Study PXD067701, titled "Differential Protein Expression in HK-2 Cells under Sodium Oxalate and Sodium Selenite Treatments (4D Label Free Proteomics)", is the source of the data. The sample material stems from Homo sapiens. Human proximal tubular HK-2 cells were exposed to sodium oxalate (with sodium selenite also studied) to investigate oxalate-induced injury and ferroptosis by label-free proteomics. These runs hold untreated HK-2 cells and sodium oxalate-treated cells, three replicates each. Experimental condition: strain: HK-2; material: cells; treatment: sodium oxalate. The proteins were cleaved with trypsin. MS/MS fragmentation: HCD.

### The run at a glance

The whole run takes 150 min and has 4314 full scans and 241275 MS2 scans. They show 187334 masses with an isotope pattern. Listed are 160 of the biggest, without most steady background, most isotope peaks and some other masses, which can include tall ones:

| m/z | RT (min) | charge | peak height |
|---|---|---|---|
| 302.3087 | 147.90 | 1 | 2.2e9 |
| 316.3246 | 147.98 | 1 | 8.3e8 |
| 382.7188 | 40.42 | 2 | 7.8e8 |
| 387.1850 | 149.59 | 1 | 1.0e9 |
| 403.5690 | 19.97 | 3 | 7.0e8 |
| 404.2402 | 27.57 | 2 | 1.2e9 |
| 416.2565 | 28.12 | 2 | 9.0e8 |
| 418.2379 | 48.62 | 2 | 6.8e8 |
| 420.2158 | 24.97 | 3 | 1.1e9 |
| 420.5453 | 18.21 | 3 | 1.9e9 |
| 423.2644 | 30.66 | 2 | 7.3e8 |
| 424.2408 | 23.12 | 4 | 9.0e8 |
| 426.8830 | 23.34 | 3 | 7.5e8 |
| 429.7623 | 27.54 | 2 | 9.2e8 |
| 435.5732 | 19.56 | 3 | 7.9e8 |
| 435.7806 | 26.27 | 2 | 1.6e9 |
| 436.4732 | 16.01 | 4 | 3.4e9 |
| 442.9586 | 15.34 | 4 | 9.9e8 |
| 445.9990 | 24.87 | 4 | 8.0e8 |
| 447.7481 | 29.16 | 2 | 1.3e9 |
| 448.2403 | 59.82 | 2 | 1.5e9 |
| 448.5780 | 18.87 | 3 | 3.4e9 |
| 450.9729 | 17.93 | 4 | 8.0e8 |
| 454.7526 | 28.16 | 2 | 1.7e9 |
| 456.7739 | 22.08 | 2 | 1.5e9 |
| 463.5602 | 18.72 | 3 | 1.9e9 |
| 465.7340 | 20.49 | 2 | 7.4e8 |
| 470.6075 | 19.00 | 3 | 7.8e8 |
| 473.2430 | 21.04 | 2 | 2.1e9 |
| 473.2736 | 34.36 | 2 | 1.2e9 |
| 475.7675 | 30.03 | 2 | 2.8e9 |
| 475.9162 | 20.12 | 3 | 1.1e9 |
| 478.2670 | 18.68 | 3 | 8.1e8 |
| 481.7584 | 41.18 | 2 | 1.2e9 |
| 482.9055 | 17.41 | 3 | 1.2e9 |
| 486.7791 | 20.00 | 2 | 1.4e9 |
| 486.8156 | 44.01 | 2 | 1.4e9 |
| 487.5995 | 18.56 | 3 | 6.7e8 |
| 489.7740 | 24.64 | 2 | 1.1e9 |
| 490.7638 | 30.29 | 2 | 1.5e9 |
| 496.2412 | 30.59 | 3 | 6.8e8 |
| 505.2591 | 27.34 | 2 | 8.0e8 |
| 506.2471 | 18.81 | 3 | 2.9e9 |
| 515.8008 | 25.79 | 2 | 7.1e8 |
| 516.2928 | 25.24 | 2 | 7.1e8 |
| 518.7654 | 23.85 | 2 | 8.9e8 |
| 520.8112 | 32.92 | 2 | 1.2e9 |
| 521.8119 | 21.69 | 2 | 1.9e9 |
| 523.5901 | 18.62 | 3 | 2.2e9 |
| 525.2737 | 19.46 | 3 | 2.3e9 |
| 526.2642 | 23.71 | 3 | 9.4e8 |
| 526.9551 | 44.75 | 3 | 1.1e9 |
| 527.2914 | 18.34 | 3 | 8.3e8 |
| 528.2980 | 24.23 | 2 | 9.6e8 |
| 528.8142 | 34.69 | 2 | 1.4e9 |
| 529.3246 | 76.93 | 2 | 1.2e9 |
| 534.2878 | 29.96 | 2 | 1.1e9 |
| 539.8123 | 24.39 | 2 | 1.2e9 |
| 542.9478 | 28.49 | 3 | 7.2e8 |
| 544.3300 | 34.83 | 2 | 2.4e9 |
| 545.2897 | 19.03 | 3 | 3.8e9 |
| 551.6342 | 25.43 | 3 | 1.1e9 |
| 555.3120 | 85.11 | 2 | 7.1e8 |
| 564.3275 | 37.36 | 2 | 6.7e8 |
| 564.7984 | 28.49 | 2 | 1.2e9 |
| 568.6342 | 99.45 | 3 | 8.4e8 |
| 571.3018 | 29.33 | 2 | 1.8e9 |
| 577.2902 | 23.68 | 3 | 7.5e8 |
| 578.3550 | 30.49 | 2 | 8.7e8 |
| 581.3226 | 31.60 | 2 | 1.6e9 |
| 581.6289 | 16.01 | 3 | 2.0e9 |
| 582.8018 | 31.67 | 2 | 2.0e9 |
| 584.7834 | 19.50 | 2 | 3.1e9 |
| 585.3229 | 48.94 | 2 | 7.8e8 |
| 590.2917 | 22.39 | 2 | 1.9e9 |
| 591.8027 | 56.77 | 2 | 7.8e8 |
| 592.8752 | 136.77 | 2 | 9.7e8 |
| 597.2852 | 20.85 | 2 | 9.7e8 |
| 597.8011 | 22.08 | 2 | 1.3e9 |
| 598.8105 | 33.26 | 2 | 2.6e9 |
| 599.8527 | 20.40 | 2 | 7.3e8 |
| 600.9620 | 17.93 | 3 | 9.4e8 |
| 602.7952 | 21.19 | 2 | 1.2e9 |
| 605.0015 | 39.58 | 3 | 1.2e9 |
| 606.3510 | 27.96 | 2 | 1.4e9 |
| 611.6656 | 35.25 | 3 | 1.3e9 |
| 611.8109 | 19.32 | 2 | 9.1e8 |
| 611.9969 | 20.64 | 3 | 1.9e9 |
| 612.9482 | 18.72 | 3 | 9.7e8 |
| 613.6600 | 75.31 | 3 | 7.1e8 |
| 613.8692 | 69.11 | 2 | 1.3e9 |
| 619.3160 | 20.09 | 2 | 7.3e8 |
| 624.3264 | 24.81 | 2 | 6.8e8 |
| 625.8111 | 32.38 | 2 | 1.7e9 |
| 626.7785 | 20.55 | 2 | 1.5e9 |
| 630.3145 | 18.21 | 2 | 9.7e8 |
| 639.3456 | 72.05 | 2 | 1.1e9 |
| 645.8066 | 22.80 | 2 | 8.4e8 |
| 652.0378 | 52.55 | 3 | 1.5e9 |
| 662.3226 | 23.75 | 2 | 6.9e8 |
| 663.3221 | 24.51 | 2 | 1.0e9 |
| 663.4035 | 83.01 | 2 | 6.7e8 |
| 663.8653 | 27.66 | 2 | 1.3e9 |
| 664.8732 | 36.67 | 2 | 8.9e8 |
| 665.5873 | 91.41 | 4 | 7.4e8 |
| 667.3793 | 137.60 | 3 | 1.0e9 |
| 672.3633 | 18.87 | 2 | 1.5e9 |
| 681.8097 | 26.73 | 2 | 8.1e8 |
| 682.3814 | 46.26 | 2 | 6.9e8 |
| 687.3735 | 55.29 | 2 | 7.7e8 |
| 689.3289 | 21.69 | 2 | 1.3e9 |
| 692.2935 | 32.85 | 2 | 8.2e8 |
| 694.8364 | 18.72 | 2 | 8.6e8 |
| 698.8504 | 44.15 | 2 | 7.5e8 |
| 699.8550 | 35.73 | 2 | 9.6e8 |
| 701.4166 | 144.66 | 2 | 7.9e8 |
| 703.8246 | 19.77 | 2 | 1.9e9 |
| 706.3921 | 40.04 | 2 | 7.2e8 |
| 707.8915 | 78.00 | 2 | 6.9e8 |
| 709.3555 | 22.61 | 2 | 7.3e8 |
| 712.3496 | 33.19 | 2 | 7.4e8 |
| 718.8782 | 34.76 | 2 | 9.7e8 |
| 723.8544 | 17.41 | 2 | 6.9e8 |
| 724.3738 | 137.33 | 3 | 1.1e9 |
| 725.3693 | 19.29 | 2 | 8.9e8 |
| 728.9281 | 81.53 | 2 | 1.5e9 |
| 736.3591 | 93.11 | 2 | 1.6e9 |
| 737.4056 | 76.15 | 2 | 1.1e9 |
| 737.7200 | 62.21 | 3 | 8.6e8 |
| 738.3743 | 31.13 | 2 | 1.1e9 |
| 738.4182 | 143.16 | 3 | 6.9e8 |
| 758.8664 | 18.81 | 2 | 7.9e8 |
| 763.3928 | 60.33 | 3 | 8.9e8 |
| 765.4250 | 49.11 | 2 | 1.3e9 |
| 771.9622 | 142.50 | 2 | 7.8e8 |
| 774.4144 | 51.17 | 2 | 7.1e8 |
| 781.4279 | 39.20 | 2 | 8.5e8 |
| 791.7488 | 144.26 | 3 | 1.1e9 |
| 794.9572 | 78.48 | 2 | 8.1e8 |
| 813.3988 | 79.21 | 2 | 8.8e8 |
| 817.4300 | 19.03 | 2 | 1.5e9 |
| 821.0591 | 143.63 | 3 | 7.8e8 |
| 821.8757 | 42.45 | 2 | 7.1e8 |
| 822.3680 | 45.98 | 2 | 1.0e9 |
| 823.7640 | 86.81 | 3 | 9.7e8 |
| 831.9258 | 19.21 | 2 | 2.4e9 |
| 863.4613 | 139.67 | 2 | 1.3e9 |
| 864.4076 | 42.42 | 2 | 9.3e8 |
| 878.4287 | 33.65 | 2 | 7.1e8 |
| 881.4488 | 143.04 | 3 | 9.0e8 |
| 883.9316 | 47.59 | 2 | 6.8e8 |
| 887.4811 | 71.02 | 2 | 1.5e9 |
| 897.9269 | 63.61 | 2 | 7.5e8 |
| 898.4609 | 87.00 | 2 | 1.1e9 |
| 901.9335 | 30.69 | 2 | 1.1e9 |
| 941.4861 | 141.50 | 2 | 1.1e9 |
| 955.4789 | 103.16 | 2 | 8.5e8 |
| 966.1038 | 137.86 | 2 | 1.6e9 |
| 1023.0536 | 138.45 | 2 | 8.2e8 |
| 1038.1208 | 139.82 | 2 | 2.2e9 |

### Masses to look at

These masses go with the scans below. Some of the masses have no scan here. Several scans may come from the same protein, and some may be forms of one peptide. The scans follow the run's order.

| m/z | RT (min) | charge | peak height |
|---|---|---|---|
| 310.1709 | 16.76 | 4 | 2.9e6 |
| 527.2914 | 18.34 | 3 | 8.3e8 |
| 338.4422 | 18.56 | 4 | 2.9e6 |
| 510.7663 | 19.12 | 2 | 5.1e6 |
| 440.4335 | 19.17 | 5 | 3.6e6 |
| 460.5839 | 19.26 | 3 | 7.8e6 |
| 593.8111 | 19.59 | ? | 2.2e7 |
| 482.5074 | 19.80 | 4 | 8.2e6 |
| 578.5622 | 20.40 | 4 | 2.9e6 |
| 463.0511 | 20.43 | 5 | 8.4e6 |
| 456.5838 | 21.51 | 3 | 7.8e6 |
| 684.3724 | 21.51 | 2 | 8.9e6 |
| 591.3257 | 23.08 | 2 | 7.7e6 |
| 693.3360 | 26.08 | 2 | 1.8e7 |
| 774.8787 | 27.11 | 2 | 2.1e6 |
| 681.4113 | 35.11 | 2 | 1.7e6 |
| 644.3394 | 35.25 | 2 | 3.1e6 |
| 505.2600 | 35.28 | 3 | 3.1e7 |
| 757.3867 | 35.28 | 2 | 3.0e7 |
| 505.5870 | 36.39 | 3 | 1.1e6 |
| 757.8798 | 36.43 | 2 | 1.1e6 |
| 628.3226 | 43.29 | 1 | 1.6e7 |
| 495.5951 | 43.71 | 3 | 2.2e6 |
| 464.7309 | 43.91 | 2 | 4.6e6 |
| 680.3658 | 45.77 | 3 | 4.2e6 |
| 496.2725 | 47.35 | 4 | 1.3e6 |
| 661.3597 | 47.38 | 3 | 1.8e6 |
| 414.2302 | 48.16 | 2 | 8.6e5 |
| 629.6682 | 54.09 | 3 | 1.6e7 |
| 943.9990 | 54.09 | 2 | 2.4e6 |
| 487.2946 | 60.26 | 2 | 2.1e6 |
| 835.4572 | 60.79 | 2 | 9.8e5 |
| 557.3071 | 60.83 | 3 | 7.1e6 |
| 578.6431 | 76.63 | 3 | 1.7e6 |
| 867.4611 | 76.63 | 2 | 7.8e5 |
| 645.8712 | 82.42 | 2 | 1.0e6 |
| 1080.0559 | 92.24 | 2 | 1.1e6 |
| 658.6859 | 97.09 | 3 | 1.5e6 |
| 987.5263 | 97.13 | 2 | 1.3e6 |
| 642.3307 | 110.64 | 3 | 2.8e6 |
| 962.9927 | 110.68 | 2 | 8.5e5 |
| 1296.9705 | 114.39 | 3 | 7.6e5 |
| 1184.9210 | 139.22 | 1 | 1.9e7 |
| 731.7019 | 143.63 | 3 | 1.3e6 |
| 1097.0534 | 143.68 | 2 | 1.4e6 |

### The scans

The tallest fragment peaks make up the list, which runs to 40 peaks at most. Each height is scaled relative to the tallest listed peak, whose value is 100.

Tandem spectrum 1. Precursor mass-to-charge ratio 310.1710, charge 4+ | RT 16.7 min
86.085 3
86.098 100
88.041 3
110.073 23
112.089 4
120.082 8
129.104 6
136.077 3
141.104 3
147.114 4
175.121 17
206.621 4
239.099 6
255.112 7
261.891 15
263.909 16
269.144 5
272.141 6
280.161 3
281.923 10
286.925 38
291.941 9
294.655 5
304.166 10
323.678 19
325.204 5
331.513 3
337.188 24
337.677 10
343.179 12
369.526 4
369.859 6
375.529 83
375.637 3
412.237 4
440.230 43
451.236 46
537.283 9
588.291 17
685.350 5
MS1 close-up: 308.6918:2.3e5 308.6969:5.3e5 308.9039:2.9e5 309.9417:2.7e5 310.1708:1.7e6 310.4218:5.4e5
Peptide call: IDRPAPHFER (99%)
Peak annotations: imm. L/I (86.098); imm. D (88.041); imm. H (110.073); imm. R-17 (112.089); imm. F (120.082); y1 (175.121); int(DR) (272.141); y4^2 (294.655); y2 (304.166); int(RPA) (325.204); y8^3 (337.188); y5^2 (343.179); y9^3 (375.529); int(DRPA) (440.230); y3 (451.236); y4 (588.291); y5 (685.350)

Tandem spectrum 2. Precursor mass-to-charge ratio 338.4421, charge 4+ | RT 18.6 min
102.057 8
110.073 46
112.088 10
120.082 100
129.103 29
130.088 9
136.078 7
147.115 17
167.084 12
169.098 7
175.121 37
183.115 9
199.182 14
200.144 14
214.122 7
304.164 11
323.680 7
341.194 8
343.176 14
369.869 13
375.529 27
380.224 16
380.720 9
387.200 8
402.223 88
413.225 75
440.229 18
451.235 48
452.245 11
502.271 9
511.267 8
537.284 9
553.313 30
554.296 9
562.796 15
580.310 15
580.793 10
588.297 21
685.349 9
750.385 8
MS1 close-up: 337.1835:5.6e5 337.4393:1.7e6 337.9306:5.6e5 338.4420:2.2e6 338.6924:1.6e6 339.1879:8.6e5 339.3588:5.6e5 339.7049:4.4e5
Compared with scan 1, the neutral mass is about 113.08 Da heavier. Recurring here: that scan's y1, y2, y3, y4, y5, y5^2 and y9^3.
Peptide call: LIDRPAPHFER (99%)
Peak annotations: imm. E (102.057); imm. H (110.073); imm. R-17 (112.088); imm. F (120.082); int(PA) (169.098); y1 (175.121); a2 (199.182); y2 (304.164); y5^2 (343.176); y9^3 (375.529); y10^3 (413.225); int(DRPA) (440.229); y3 (451.235); b10-17^2 (580.310); y4 (588.297); y5 (685.349)

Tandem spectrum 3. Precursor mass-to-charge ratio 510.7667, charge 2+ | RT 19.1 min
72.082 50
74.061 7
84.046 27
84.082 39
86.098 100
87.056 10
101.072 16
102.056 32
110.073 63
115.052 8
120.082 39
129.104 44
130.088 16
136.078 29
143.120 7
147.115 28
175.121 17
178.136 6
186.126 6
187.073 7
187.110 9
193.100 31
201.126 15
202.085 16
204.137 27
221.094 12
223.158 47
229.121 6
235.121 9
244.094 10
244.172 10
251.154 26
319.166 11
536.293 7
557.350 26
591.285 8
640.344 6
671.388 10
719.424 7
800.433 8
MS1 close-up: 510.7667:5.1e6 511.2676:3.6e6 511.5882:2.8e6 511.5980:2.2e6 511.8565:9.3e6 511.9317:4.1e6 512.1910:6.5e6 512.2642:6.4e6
Peptide call: GYENPVVSR (75%)
Peak annotations: imm. V (72.082); imm. E-18 (84.046); imm. N (87.056); imm. E (102.056); imm. Y (136.078); y1 (175.121); a2 (193.100); b2 (221.094); y5 (557.350); y6 (671.388); y7 (800.433)

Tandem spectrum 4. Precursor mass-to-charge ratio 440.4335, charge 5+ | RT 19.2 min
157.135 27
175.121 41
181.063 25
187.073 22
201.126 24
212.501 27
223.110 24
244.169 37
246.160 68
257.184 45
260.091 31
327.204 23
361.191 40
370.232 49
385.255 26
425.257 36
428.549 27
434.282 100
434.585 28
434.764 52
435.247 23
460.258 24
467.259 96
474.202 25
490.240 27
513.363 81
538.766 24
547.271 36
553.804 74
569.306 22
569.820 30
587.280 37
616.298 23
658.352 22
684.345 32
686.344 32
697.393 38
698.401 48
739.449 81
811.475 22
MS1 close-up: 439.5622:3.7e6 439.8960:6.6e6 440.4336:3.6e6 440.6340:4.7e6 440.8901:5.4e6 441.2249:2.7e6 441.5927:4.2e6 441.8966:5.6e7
Peptide call: DRDSLVHSSPHVALSHVDAR (90%)
Peak annotations: y1 (175.121); y2 (246.160); y3 (361.191); y4 (460.258); b4 (474.202); b9-18^2 (490.240); b10-18^2 (538.766); b5 (587.280); b11^2 (616.298); y6 (684.345); b6 (686.344)

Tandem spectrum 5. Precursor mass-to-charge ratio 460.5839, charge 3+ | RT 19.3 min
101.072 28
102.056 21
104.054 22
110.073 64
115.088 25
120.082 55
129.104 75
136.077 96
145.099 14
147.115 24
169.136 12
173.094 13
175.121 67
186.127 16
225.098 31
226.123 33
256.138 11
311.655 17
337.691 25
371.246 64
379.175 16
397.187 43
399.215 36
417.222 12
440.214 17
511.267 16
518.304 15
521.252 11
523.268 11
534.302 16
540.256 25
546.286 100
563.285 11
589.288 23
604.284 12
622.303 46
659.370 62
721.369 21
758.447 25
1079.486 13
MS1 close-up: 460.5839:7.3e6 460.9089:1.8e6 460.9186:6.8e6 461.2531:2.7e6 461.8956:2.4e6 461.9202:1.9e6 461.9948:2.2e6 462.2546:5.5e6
Peptide call: SHTAPQVLFSHR (99%)
Peak annotations: imm. Q (101.072); imm. H (110.073); imm. F (120.082); int(TA-28) (145.099); int(TA) (173.094); y1 (175.121); b2 (225.098); int(PQ) (226.123); b6^2 (311.655); b4-18 (379.175); b4 (397.187); y3 (399.215); y4 (546.286); b6-18 (604.284); b6 (622.303); y5 (659.370); b7 (721.369); y6 (758.447)

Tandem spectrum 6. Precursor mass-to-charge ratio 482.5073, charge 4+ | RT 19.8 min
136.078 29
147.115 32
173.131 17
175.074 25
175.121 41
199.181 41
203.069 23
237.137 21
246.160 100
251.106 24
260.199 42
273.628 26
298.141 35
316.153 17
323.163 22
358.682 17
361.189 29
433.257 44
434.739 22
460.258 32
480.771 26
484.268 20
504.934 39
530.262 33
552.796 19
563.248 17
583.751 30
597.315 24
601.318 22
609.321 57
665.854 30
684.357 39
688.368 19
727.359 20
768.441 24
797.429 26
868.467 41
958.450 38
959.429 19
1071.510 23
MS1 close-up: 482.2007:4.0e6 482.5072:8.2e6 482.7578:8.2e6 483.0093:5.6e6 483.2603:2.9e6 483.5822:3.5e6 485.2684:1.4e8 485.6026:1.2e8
Relative to scan 4, this peptide measures about 271.13 Da lighter. Shared peaks include scan 4's y1, y2, y3, y4 and y6. Moved by the same mass: scan 4's b4 to 203.069 (b2 here), b5 to 316.153 (b3 here).
Peptide call: DSLVHSSPHVALSHVDAR (99%)
Peak annotations: a2 (175.074); y1 (175.121); b2 (203.069); int(VH) (237.137); y2 (246.160); b3-18 (298.141); b3 (316.153); y3 (361.189); y8^2 (434.739); y4 (460.258); y9^2 (484.268); y14^3 (504.934); b10^2 (530.262); y10^2 (552.796); y5 (597.315); y11^2 (601.318); b13^2 (665.854); y6 (684.357); y13^2 (688.368); y7 (797.429); y8 (868.467)

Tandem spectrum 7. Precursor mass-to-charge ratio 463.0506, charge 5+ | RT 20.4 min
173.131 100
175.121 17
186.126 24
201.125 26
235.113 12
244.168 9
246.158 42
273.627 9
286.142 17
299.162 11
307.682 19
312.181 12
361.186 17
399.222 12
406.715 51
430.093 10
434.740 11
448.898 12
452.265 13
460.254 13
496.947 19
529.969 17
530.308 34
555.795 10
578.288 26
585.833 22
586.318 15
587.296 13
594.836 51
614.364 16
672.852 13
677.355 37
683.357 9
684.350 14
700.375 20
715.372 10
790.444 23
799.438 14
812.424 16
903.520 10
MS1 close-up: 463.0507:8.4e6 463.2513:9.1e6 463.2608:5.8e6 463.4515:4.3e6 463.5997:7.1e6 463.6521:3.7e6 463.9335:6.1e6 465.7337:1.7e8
Relative to scan 4, the neutral mass is about 113.09 Da heavier. Recurring here: that scan's y1, y2, y3, y4 and y6. Shifted by that mass, divided by the ion's charge: that scan's b5 to 700.375 (b6 here), b6 to 799.438 (b7 here), b11^2 to 672.852 (b12^2 here).
Peptide call: LDRDSLVHSSPHVALSHVDAR (99%)
Peak annotations: y1 (175.121); a2 (201.125); y2 (246.158); int(VDA) (286.142); y5^2 (299.162); y3 (361.186); y7^2 (399.222); y8^2 (434.740); b12^3 (448.898); y4 (460.254); b10^2 (555.795); b12^2 (672.852); y6 (684.350); b6 (700.375); b7 (799.438)
Probably mixed in: TVEGVLIVHEHR (3+), giving y2 (312.181); y4 (578.288); y5 (677.355); y6 (790.444); y7 (903.520)

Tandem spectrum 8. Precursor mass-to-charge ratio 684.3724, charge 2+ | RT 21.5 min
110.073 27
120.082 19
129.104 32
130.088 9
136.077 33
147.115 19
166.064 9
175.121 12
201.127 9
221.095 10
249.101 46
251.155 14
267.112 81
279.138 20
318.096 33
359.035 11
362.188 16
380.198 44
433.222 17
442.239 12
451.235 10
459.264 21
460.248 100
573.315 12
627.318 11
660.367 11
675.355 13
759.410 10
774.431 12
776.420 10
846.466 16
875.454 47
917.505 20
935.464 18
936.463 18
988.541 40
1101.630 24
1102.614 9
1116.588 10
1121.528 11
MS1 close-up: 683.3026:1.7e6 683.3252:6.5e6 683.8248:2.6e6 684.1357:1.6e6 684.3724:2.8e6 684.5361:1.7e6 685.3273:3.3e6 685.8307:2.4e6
Peptide call: EHIAASVSIPSEK (99%)
Peak annotations: imm. H (110.073); y1-18 (129.104); y1-17 (130.088); y1 (147.115); int(SI) (201.127); b2-18 (249.101); int(HI) (251.155); b2 (267.112); b3-18 (362.188); b3 (380.198); b4-18 (433.222); y4-18 (442.239); b4 (451.235); y4 (460.248); y6 (660.367); y8 (846.466); y9 (917.505); y10 (988.541); y11 (1101.630)

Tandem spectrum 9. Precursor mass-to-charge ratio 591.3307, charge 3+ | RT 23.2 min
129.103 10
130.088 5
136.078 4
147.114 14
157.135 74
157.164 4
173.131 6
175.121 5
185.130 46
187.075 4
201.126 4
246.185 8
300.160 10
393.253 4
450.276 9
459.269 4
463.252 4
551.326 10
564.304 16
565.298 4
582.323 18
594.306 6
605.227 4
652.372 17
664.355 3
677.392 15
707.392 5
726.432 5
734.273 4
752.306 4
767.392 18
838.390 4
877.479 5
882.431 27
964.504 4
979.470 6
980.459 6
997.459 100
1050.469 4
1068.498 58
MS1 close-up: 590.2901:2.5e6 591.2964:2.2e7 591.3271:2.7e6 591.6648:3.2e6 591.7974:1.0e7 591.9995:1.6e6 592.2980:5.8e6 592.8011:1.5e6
Peptide call: ISQHQISTSIITSTQK (90%)
Peak annotations: y1-18 (129.103); y1-17 (130.088); y1 (147.114); a2 (173.131); b2 (201.126); y4 (463.252); y5 (564.304); b5 (594.306); y6 (677.392); b6 (707.392); b9-18 (964.504)

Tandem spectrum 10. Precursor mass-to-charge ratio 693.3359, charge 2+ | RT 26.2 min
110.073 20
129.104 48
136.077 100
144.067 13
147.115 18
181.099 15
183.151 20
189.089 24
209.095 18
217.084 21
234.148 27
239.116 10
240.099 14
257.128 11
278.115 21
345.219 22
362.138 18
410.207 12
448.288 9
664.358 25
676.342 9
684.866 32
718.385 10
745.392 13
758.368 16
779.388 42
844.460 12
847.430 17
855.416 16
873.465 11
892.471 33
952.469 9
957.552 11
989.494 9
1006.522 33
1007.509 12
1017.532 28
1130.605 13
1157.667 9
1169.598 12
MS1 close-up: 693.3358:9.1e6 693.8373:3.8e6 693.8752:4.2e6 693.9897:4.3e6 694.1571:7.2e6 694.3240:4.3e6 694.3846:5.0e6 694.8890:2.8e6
Peptide call: DTYNLDTDTISK (99%)
Peak annotations: y1-18 (129.104); imm. Y (136.077); y1 (147.115); a2 (189.089); b2 (217.084); y2 (234.148); int(YN) (278.115); b3-18 (362.138); y4 (448.288); y6 (664.358); y7 (779.388); y8 (892.471); y9-17 (989.494); y9 (1006.522)

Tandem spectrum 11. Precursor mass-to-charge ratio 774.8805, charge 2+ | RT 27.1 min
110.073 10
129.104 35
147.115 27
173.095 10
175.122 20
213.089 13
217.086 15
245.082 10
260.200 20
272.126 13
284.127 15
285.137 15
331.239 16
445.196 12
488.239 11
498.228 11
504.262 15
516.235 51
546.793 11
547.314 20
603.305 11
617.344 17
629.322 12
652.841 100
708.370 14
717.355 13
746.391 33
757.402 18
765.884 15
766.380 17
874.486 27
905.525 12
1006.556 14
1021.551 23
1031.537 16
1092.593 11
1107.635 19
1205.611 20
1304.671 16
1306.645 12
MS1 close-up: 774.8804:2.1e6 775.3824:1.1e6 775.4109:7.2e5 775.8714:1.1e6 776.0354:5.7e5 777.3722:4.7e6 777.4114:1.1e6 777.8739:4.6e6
Peptide call: DEPDAFKELGTGNR (99%)
Peak annotations: y1 (175.122); a2 (217.086); b2 (245.082); int(PDA) (284.127); y5 (504.262); y10^2 (546.793); y6 (617.344); y12^2 (652.841); y13-18^2 (708.370); y13^2 (717.355); y7 (746.391); parent-18^2 (765.884); parent-18^2 iso1 (766.380); y8 (874.486); y9 (1021.551); y10 (1092.593); y12 (1304.671)

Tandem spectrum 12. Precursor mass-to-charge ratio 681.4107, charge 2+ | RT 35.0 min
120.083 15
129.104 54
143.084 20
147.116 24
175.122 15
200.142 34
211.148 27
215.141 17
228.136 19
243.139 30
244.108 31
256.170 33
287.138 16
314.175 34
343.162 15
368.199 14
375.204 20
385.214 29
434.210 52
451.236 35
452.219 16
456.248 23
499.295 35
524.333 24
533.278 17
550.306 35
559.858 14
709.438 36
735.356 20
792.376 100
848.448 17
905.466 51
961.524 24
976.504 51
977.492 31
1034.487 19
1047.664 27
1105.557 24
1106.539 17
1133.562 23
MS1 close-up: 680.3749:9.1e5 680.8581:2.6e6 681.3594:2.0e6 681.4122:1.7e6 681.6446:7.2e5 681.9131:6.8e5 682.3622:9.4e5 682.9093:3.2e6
Peptide call: GWAPLKPLPPSAK (80%)
Peak annotations: y1-18 (129.104); y1 (147.116); y2-18 (200.142); b2 (244.108); y4-17 (385.214); y5 (499.295); y10^2 (524.333); y11^2 (559.858); y7 (709.438); y10 (1047.664)

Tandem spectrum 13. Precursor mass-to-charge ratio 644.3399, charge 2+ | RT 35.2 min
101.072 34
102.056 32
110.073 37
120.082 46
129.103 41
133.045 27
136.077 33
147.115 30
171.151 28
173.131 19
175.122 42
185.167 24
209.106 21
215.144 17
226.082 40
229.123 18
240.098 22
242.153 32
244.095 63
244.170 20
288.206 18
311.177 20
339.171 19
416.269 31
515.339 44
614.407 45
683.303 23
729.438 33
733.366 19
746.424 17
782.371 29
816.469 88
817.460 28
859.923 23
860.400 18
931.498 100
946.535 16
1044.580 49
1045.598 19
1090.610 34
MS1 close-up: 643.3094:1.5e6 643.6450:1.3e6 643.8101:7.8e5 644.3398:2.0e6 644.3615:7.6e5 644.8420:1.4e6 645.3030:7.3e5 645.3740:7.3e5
Peptide call: ENLDSDVVQLR (99%)
Peak annotations: imm. Q (101.072); a1 (102.056); y1 (175.122); b2-18 (226.082); int(LD) (229.123); int(QL) (242.153); b2 (244.095); y2 (288.206); b3-18 (339.171); y3 (416.269); y4 (515.339); y5 (614.407); y6 (729.438); y7 (816.469); y8 (931.498); y9 (1044.580)

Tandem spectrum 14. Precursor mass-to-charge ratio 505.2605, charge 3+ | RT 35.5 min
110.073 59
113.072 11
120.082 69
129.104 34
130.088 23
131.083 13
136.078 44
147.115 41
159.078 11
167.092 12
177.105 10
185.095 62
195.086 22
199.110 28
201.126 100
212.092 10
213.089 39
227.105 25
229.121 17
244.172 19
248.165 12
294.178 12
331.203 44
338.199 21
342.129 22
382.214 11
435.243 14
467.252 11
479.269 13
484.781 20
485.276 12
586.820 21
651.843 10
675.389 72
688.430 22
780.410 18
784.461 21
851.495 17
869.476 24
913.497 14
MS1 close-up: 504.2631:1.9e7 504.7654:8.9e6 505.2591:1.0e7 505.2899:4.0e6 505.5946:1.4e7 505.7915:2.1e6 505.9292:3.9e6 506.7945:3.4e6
Peptide call: DPEGFVGHPVNAFK (99%)
Peak annotations: imm. H (110.073); imm. F (120.082); y1-18 (129.104); y1-17 (130.088); y1 (147.115); a2 (185.095); int(PE-28) (199.110); b2 (213.089); int(PE) (227.105); y6^2 (338.199); b3 (342.129); int(PVNA) (382.214); y8^2 (435.243); y4 (479.269); y9^2 (484.781); y11^2 (586.820); y6 (675.389); y8 (869.476)

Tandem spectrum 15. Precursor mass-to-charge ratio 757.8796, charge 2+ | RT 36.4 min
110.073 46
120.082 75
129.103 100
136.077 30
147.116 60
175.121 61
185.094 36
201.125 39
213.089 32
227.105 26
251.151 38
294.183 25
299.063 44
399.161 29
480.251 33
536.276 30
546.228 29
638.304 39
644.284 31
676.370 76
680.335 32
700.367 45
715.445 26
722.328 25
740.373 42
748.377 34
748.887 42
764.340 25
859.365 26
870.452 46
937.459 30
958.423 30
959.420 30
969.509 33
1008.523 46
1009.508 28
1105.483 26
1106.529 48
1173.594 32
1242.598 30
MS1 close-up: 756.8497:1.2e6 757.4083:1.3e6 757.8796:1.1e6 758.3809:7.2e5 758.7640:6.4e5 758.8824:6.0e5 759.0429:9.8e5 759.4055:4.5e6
Against scan 14, the neutral mass is about 0.98 Da heavier. The peaks in common include that scan's b2 and y1. Shifted by that mass: scan 14's y4 to 480.251, y6 to 676.370, y8 to 870.452.
Peptide call: DPEGFVGHPVN[Deamidated]AFK (90%)
Peak annotations: imm. H (110.073); imm. F (120.082); y1-18 (129.103); y1 (147.116); a2 (185.094); b2 (213.089); y2 (294.183); b4 (399.161); y4 (480.251); b5 (546.228); y6 (676.370); y13^2 (700.367); y8 (870.452); y9 (969.509); y11 (1173.594)

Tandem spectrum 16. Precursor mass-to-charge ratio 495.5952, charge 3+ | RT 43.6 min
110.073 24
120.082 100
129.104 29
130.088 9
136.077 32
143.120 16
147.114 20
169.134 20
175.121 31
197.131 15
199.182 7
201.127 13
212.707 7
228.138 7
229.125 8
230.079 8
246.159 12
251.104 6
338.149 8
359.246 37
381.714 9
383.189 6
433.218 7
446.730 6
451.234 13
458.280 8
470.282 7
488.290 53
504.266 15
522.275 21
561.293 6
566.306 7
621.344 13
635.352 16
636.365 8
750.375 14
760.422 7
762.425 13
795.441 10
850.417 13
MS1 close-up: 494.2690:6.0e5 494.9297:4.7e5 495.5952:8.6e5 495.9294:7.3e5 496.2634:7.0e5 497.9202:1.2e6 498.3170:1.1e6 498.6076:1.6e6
Peptide call: EAHLAVNDFELAR (99%)
Peak annotations: imm. H (110.073); imm. F (120.082); y1 (175.121); int(ND) (230.079); y2 (246.159); b3 (338.149); y3 (359.246); b4-18 (433.218); b4 (451.234); y4-18 (470.282); y4 (488.290); b5-18 (504.266); b5 (522.275); b6 (621.344); y5 (635.352); y6 (750.375); b8 (850.417)

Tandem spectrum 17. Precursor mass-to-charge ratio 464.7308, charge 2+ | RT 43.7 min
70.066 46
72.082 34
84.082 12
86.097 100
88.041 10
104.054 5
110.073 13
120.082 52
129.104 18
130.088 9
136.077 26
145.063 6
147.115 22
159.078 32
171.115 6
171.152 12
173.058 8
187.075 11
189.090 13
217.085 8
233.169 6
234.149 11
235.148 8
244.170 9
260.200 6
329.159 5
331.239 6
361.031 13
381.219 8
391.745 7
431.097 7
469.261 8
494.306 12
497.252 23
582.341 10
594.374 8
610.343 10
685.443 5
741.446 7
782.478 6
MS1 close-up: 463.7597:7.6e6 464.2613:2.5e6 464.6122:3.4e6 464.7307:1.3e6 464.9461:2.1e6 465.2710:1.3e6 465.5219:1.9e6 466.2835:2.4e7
Peptide call: DGDFIFSK (90%)
Peak annotations: imm. K-17 (84.082); imm. L/I (86.097); a1 (88.041); imm. F (120.082); y1-18 (129.104); y1-17 (130.088); a2 (145.063); y1 (147.115); b2 (173.058); y2 (234.149); y3 (381.219); y4 (494.306)

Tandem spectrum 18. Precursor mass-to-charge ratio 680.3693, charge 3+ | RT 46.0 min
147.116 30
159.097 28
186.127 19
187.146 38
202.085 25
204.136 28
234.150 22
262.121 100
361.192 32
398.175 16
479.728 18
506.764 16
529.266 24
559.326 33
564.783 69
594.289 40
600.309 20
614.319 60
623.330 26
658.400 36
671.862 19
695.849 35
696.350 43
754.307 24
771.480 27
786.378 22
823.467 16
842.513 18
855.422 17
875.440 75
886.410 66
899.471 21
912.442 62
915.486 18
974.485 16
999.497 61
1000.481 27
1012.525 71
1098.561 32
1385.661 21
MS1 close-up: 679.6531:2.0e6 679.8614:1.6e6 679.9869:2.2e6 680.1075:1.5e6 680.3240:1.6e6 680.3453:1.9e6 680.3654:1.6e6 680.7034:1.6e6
Peptide call: GEHSIVYLKPSYAFGSVGK (60%)
Peak annotations: y1 (147.116); y2-18 (186.127); y2 (204.136); y10^2 (506.764); b8 (899.471); y10 (1012.525)

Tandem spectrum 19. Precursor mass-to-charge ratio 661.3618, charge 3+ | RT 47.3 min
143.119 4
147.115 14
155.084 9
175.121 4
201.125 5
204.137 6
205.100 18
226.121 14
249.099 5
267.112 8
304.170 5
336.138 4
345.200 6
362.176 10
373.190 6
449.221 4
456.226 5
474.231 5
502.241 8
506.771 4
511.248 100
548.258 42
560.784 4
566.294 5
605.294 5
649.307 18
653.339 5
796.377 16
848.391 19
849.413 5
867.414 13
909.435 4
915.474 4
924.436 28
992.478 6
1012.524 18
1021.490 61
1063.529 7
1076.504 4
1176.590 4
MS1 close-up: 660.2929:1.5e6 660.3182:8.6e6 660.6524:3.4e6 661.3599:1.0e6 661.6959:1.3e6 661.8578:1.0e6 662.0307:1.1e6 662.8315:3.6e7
Peptide call: EHSIVYLKPSYAFGSVGK (90%)
Peak annotations: y1 (147.115); y2 (204.137); b2-18 (249.099); b2 (267.112); b3-18 (336.138); b4-18 (449.221); y10^2 (506.771); y9 (915.474); y10 (1012.524)

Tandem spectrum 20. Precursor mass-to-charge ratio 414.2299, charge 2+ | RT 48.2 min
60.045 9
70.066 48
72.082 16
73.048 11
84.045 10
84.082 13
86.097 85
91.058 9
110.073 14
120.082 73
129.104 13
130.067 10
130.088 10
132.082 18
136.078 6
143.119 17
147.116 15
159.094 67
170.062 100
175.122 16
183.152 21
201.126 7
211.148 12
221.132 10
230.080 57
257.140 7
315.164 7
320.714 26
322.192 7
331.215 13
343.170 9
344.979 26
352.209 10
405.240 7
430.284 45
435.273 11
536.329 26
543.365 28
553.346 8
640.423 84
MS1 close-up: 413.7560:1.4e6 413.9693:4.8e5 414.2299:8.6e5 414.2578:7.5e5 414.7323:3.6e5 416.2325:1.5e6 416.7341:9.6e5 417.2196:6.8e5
Peptide call: SGFTIFR (65%)
Peak annotations: a1 (60.045); imm. L/I (86.097); imm. F (120.082); y1 (175.122); y2 (322.192); y3 (435.273); y4 (536.329)

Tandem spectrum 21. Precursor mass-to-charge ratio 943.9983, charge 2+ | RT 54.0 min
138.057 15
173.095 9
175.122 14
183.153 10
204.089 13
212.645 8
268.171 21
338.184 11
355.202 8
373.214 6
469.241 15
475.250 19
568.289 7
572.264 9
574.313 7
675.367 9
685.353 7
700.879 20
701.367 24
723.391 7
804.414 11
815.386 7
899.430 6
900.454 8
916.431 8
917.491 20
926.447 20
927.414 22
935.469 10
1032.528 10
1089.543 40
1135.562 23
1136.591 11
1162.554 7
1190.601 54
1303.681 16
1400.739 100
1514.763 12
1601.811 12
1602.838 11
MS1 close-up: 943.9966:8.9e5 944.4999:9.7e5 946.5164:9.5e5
Peptide call: ATISNPITGDLETVHYR (99%)
Peak annotations: b2 (173.095); y1 (175.122); b3-18 (268.171); y2 (338.184); b4-18 (355.202); b4 (373.214); b5-18 (469.241); y3 (475.250); y4 (574.313); y5 (675.367); y12^2 (700.879); y6 (804.414); y7-17 (900.454); y7 (917.491); parent-17^2 (935.469); y8 (1032.528); y9 (1089.543); y10 (1190.601); y11 (1303.681); y12 (1400.739); y13 (1514.763); y14 (1601.811)

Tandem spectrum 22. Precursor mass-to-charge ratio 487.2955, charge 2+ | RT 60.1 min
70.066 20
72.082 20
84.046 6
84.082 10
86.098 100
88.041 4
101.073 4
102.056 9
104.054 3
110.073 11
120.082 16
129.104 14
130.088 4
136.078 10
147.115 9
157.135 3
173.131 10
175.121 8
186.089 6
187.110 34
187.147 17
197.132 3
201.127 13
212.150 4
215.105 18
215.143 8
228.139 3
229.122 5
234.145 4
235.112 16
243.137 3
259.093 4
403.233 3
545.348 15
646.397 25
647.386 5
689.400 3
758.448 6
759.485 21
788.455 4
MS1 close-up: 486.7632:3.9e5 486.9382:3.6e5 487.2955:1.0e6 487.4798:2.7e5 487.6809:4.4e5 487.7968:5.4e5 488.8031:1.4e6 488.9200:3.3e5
Peptide call: DVLTGLSIR (98%)
Peak annotations: imm. V (72.082); imm. L/I (86.098); a1 (88.041); int(LS-28) (173.131); y1 (175.121); a2 (187.110); int(LT-28) (187.147); int(LT-18) (197.132); int(LS) (201.127); b2 (215.105); int(LT) (215.143); y5 (545.348); y6 (646.397); y7 (759.485)

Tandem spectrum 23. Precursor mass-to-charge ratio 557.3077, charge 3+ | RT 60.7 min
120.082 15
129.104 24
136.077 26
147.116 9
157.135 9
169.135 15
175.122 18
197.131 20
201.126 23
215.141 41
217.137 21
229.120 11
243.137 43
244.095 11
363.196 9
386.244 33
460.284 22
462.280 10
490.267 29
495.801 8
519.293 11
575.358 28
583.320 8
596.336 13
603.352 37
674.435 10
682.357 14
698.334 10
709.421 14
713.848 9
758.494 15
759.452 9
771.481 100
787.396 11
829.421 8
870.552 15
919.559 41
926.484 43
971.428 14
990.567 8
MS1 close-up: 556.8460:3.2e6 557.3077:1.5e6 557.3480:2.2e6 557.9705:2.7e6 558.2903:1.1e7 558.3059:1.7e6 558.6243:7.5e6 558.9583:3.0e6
Peptide call: YGPTNFAPIINHVAR (90%)
Peak annotations: imm. F (120.082); imm. Y (136.077); y1 (175.122); y8^2 (460.284); y9^2 (495.801); y5 (596.336); y6 (709.421); y8 (919.559)

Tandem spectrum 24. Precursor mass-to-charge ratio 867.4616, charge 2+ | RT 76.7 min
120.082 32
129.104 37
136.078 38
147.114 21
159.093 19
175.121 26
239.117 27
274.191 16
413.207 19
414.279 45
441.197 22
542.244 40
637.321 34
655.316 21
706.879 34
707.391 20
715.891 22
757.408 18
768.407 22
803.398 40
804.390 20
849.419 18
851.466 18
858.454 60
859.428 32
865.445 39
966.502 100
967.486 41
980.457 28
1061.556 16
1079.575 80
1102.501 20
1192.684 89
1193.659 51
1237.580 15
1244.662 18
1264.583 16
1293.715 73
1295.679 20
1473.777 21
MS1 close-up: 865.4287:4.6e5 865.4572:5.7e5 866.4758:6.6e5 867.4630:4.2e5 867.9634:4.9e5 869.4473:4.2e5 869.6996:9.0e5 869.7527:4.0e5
Peptide call: MATHTLITGLEEYVR (99%)
Peak annotations: imm. Y (136.078); y1 (175.121); int(TH) (239.117); y2 (274.191); b4 (441.197); b5 (542.244); b6-18 (637.321); b6 (655.316); y12-18^2 (706.879); y12-17^2 (707.391); y12^2 (715.891); y13-18^2 (757.408); b7 (768.407); b8-18 (851.466); parent-18^2 (858.454); y7 (865.445); y8 (966.502); y9-18 (1061.556); y9 (1079.575); y10 (1192.684); y11 (1293.715)

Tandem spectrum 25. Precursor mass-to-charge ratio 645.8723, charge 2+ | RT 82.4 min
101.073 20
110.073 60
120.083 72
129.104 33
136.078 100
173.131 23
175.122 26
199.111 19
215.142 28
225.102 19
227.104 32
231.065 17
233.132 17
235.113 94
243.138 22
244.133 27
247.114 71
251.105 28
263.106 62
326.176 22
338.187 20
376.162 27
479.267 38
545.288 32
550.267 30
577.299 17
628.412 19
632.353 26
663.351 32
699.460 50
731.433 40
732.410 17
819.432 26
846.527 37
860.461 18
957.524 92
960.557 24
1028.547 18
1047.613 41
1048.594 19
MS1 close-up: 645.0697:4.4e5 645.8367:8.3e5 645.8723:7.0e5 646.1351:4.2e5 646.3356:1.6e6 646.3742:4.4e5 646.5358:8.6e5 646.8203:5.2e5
Peptide call: SGVSNFAQLIVR (99%)
Peak annotations: imm. Q (101.073); imm. F (120.083); y1 (175.122); b3 (244.133); y5 (628.412); y6 (699.460); y7 (846.527); y8 (960.557); y9 (1047.613)

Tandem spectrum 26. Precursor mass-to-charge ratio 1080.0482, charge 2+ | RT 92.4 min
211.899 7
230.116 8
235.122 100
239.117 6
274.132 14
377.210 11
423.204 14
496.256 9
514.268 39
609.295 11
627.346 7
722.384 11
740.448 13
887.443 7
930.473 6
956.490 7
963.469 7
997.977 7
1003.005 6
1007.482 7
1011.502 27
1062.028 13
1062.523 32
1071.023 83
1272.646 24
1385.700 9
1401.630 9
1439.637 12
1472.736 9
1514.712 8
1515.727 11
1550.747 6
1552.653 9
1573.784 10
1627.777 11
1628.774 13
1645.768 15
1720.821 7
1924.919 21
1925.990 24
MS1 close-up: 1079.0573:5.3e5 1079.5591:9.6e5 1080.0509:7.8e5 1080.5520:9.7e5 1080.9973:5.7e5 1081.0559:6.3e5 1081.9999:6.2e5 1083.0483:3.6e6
Peptide call: HPGFFTSIGQMTDLIHTEK (99%)
Peak annotations: b2 (235.122); b3-18 (274.132); y3 (377.210); y4-18 (496.256); y4 (514.268); y5 (627.346); b8 (887.443); y8 (956.490); b18-18^2 (997.977); y18-17^2 (1003.005); y18^2 (1011.502); parent-18^2 (1071.023); y11 (1272.646); y12 (1385.700); b13-18 (1401.630); y13 (1472.736); b14-18 (1514.712); b14-18 iso1 (1515.727); y14 (1573.784); b15-18 (1627.777); b15-17 (1628.774); y17 (1924.919)

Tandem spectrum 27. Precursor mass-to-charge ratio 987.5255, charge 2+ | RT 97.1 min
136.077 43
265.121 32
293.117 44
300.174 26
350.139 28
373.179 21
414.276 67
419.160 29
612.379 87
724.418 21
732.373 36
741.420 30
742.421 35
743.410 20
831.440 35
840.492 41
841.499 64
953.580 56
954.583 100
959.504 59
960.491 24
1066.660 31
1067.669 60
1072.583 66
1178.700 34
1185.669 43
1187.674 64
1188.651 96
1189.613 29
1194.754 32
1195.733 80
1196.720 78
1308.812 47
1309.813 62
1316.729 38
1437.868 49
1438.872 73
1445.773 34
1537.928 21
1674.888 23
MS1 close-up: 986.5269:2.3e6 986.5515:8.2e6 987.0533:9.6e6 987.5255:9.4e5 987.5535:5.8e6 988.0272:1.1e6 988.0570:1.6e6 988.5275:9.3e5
Peptide call: IWTQEMLLQVNDQSLR (90%)
Peak annotations: b2 (300.174); y6 (732.373); y7 (831.440); y8 (959.504); y9 (1072.583); y10 (1185.669); y11 (1316.729); y12 (1445.773)

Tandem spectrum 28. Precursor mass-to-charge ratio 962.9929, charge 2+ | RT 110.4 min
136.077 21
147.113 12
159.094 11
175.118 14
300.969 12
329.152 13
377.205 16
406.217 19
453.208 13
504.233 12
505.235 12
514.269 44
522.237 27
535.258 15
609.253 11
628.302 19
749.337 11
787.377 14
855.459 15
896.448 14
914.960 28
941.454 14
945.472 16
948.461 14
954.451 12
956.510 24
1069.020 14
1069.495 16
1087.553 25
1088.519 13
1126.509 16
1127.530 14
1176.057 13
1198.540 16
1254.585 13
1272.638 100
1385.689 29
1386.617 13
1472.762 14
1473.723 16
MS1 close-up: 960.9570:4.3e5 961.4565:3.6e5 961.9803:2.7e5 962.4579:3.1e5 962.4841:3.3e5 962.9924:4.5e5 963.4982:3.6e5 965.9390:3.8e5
Compared with scan 26, the neutral mass is about 234.11 Da lighter. Recurring here: scan 26's y3, y4, y8, y11, y12 and y13.
Peptide call: GFFTSIGQMTDLIHTEK (99%)
Peak annotations: y1 (147.113); y3 (377.205); b4 (453.208); y4 (514.269); b5-18 (522.237); y11-17^2 (628.302); y7 (855.459); parent-17^2 (954.451); y8 (956.510); y9 (1087.553); y11 (1272.638); y12 (1385.689); y13 (1472.762)

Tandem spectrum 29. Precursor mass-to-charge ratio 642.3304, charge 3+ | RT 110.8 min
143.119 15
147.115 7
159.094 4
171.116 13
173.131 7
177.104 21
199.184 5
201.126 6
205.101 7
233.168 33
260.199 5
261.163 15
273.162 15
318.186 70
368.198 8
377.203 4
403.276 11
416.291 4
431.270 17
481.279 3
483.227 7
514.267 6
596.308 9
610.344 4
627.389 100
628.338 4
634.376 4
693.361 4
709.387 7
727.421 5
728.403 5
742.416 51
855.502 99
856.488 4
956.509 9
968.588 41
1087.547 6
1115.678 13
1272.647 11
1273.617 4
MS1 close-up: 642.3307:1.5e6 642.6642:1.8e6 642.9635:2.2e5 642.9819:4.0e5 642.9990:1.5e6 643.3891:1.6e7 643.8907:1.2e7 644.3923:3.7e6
Same neutral mass as scan 28, at another charge and at about the same time. The peaks in common include scan 28's y1, y3, y4, y8, y9 and y11.
Peptide call: GFFTSIGQMTDLIHTEK (90%)
Peak annotations: y1 (147.115); a2 (177.104); b2 (205.101); y3 (377.203); y4 (514.267); y12^2 (693.361); y8 (956.509); y9 (1087.547); y11 (1272.647)

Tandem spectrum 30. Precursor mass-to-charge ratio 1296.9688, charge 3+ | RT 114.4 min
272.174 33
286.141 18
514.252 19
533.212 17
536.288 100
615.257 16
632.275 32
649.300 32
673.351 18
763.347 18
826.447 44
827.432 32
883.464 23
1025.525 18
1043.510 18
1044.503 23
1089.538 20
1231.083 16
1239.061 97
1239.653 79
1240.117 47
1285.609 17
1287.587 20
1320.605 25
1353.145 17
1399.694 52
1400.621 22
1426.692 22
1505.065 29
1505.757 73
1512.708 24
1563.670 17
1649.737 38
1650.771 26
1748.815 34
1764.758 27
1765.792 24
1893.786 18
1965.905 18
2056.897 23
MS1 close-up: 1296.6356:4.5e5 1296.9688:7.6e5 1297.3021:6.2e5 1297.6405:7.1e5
Peptide call: NANSYVMVGTFN[Deamidated]LPSDGSAVDVHINMEQAPIQSEPR (20%) / NANSYVMVGTFNLPSDGSAVDVHINMEQAPIQSEPR isolated at M+1 (20%) / NANSYVMVGTFNLPSDGSAVDVHIN[Deamidated]MEQAPIQSEPR (15%)
Peak annotations, assuming the first: y2 (272.174); b6-17 (632.275); b6 (649.300); y7 (826.447); y9 (1025.525); y20^2 (1089.538); y11 (1285.609); y25^2 (1353.145); y26^2 (1426.692)

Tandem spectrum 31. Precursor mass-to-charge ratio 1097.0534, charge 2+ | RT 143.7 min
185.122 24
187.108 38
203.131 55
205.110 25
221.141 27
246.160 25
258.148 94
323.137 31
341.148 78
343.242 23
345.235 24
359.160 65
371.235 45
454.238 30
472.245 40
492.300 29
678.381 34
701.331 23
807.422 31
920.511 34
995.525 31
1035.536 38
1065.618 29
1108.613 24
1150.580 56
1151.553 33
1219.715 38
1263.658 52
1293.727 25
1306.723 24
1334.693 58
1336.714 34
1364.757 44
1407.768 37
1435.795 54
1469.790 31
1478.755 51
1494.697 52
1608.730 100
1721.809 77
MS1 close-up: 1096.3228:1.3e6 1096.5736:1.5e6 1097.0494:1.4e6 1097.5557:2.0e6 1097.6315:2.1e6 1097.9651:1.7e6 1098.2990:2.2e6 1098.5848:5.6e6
Peptide call: ETQILNC[Carbamidomethyl]ALDDIEWFVAR (99%)
Peak annotations: y2 (246.160); b3-18 (341.148); y3 (345.235); b3 (359.160); b4-18 (454.238); b4 (472.245); y4 (492.300); y5 (678.381); y6 (807.422); y7 (920.511); y8 (1035.536); y9 (1150.580); y10 (1263.658); y11 (1334.693); y12 (1494.697); y13 (1608.730)

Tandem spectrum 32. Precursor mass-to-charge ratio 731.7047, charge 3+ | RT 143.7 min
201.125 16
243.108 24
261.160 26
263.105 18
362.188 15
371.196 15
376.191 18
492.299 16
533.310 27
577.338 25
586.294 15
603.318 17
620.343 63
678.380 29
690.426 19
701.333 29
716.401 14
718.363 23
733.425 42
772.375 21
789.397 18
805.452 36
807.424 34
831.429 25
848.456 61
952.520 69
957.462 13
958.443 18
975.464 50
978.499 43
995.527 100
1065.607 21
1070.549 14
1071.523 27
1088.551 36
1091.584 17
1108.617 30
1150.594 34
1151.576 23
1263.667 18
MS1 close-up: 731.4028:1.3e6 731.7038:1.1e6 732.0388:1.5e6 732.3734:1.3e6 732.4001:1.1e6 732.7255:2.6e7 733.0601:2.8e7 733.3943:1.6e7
Same neutral mass as scan 31, at another charge and at about the same time. The peaks in common include that scan's y4, y5 and y6.
Peptide call: ETQILNC[Carbamidomethyl]ALDDIEWFVAR (60%)
Peak annotations: y4 (492.299); y5 (678.380); y6-18 (789.397); y6 (807.424)

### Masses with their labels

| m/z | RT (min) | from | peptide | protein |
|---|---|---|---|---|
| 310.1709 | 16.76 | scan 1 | IDRPAPHFER | EPB41L2 (or a close relative) |
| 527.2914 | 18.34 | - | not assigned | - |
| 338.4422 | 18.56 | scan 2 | LIDRPAPHFER | EPB41L2 (or a close relative) |
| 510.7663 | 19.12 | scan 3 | GYENPVVSR (uncertain) | P4HA1, if the peptide is right |
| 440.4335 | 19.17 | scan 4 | DRDSLVHSSPHVALSHVDAR | PTGFRN |
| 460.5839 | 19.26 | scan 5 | SHTAPQVLFSHR | ARPC2 |
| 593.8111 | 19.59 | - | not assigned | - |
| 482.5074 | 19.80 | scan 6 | DSLVHSSPHVALSHVDAR | PTGFRN |
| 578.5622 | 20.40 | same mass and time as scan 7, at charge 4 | LDRDSLVHSSPHVALSHVDAR | PTGFRN |
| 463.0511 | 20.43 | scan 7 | LDRDSLVHSSPHVALSHVDAR | PTGFRN |
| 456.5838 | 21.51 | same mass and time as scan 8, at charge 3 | EHIAASVSIPSEK | BAG6 |
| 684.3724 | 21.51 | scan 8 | EHIAASVSIPSEK | BAG6 |
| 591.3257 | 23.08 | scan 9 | ISQHQISTSIITSTQK | MT-ND5 |
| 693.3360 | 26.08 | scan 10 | DTYNLDTDTISK | P4HA1 |
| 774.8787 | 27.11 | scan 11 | DEPDAFKELGTGNR | P4HA1 |
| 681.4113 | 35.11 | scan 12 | GWAPLKPLPPSAK (uncertain) | CPNE1, if the peptide is right |
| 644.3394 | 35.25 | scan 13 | ENLDSDVVQLR | POLDIP2 |
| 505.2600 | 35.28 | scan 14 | DPEGFVGHPVNAFK | P4HA1 |
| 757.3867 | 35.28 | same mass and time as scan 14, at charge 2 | DPEGFVGHPVNAFK | P4HA1 |
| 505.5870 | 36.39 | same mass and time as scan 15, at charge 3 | DPEGFVGHPVN[Deamidated]AFK | P4HA1 |
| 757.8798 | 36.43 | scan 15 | DPEGFVGHPVN[Deamidated]AFK | P4HA1 |
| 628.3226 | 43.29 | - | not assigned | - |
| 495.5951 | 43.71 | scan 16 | EAHLAVNDFELAR | FKBP4 |
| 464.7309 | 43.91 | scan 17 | DGDFIFSK | PTGFRN |
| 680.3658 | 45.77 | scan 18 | GEHSIVYLKPSYAFGSVGK (uncertain) | FKBP4, if the peptide is right |
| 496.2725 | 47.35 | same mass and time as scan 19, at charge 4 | EHSIVYLKPSYAFGSVGK | FKBP4 |
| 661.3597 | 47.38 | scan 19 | EHSIVYLKPSYAFGSVGK | FKBP4 |
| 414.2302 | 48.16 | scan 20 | SGFTIFR (uncertain) | GRWD1, if the peptide is right |
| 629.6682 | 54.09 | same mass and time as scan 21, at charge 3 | ATISNPITGDLETVHYR | P4HA1 |
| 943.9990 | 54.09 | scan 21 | ATISNPITGDLETVHYR | P4HA1 |
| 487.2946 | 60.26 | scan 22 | DVLTGLSIR | SAMD1 |
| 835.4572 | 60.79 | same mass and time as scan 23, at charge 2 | YGPTNFAPIINHVAR | CPNE1 |
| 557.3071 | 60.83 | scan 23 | YGPTNFAPIINHVAR | CPNE1 |
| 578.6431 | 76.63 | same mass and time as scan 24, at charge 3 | MATHTLITGLEEYVR | BAG6 |
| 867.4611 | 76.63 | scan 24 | MATHTLITGLEEYVR | BAG6 |
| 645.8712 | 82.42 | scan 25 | SGVSNFAQLIVR | PTPRK |
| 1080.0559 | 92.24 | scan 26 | HPGFFTSIGQMTDLIHTEK | P4HA1 |
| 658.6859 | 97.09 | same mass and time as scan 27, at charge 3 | IWTQEMLLQVNDQSLR | EPS8L2 |
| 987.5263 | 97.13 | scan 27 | IWTQEMLLQVNDQSLR | EPS8L2 |
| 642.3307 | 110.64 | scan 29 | GFFTSIGQMTDLIHTEK | P4HA1 |
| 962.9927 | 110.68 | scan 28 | GFFTSIGQMTDLIHTEK | P4HA1 |
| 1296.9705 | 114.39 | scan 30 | NANSYVMVGTFN[Deamidated]LPSDGSAVDVHINMEQAPIQSEPR (only a guess) | BAG6, if the peptide is right |
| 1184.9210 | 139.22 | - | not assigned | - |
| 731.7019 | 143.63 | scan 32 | ETQILNC[Carbamidomethyl]ALDDIEWFVAR (uncertain) | EPS8L2, if the peptide is right |
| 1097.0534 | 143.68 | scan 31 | ETQILNC[Carbamidomethyl]ALDDIEWFVAR | EPS8L2 |

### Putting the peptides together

- Scans 1 and 2: 2 peptides of Band 4.1-like protein 2 (EPB41L2, O43491). These scans cover residues 531-541 of its 1005 residues. Each could also come from a close relative.
- Scans 4, 6, 7 and 17: 4 peptides of Prostaglandin F2 receptor negative regulator (PTGFRN, Q9P2B2). These scans cover residues 334-354 and 485-492 of its 879 residues.
- Scans 8 and 24: 2 peptides of Large proline-rich protein BAG6 (BAG6, P46379). These scans cover residues 44-56 and 806-820 of its 1132 residues. Scan 30 may belong here too.
- Scans 10, 11, 14, 15, 21, 26, 28 and 29: 6 peptides of Prolyl 4-hydroxylase subunit alpha-1 (P4HA1, P13674). These scans cover residues 18-36, 73-86, 139-150, 363-379 and 436-449 of its 534 residues. Scan 3 may belong here too.
- Scans 16 and 19: 2 peptides of Peptidyl-prolyl cis-trans isomerase FKBP4 (FKBP4, Q02790). These scans cover residues 215-232 and 361-373 of its 459 residues. Scan 18 may belong here too.
- Scans 27 and 31: 2 peptides of Epidermal growth factor receptor kinase substrate 8-like protein 2 (EPS8L2, Q9H6S3). These scans cover residues 87-102 and 255-272 of its 715 residues. Scan 32 may belong here too.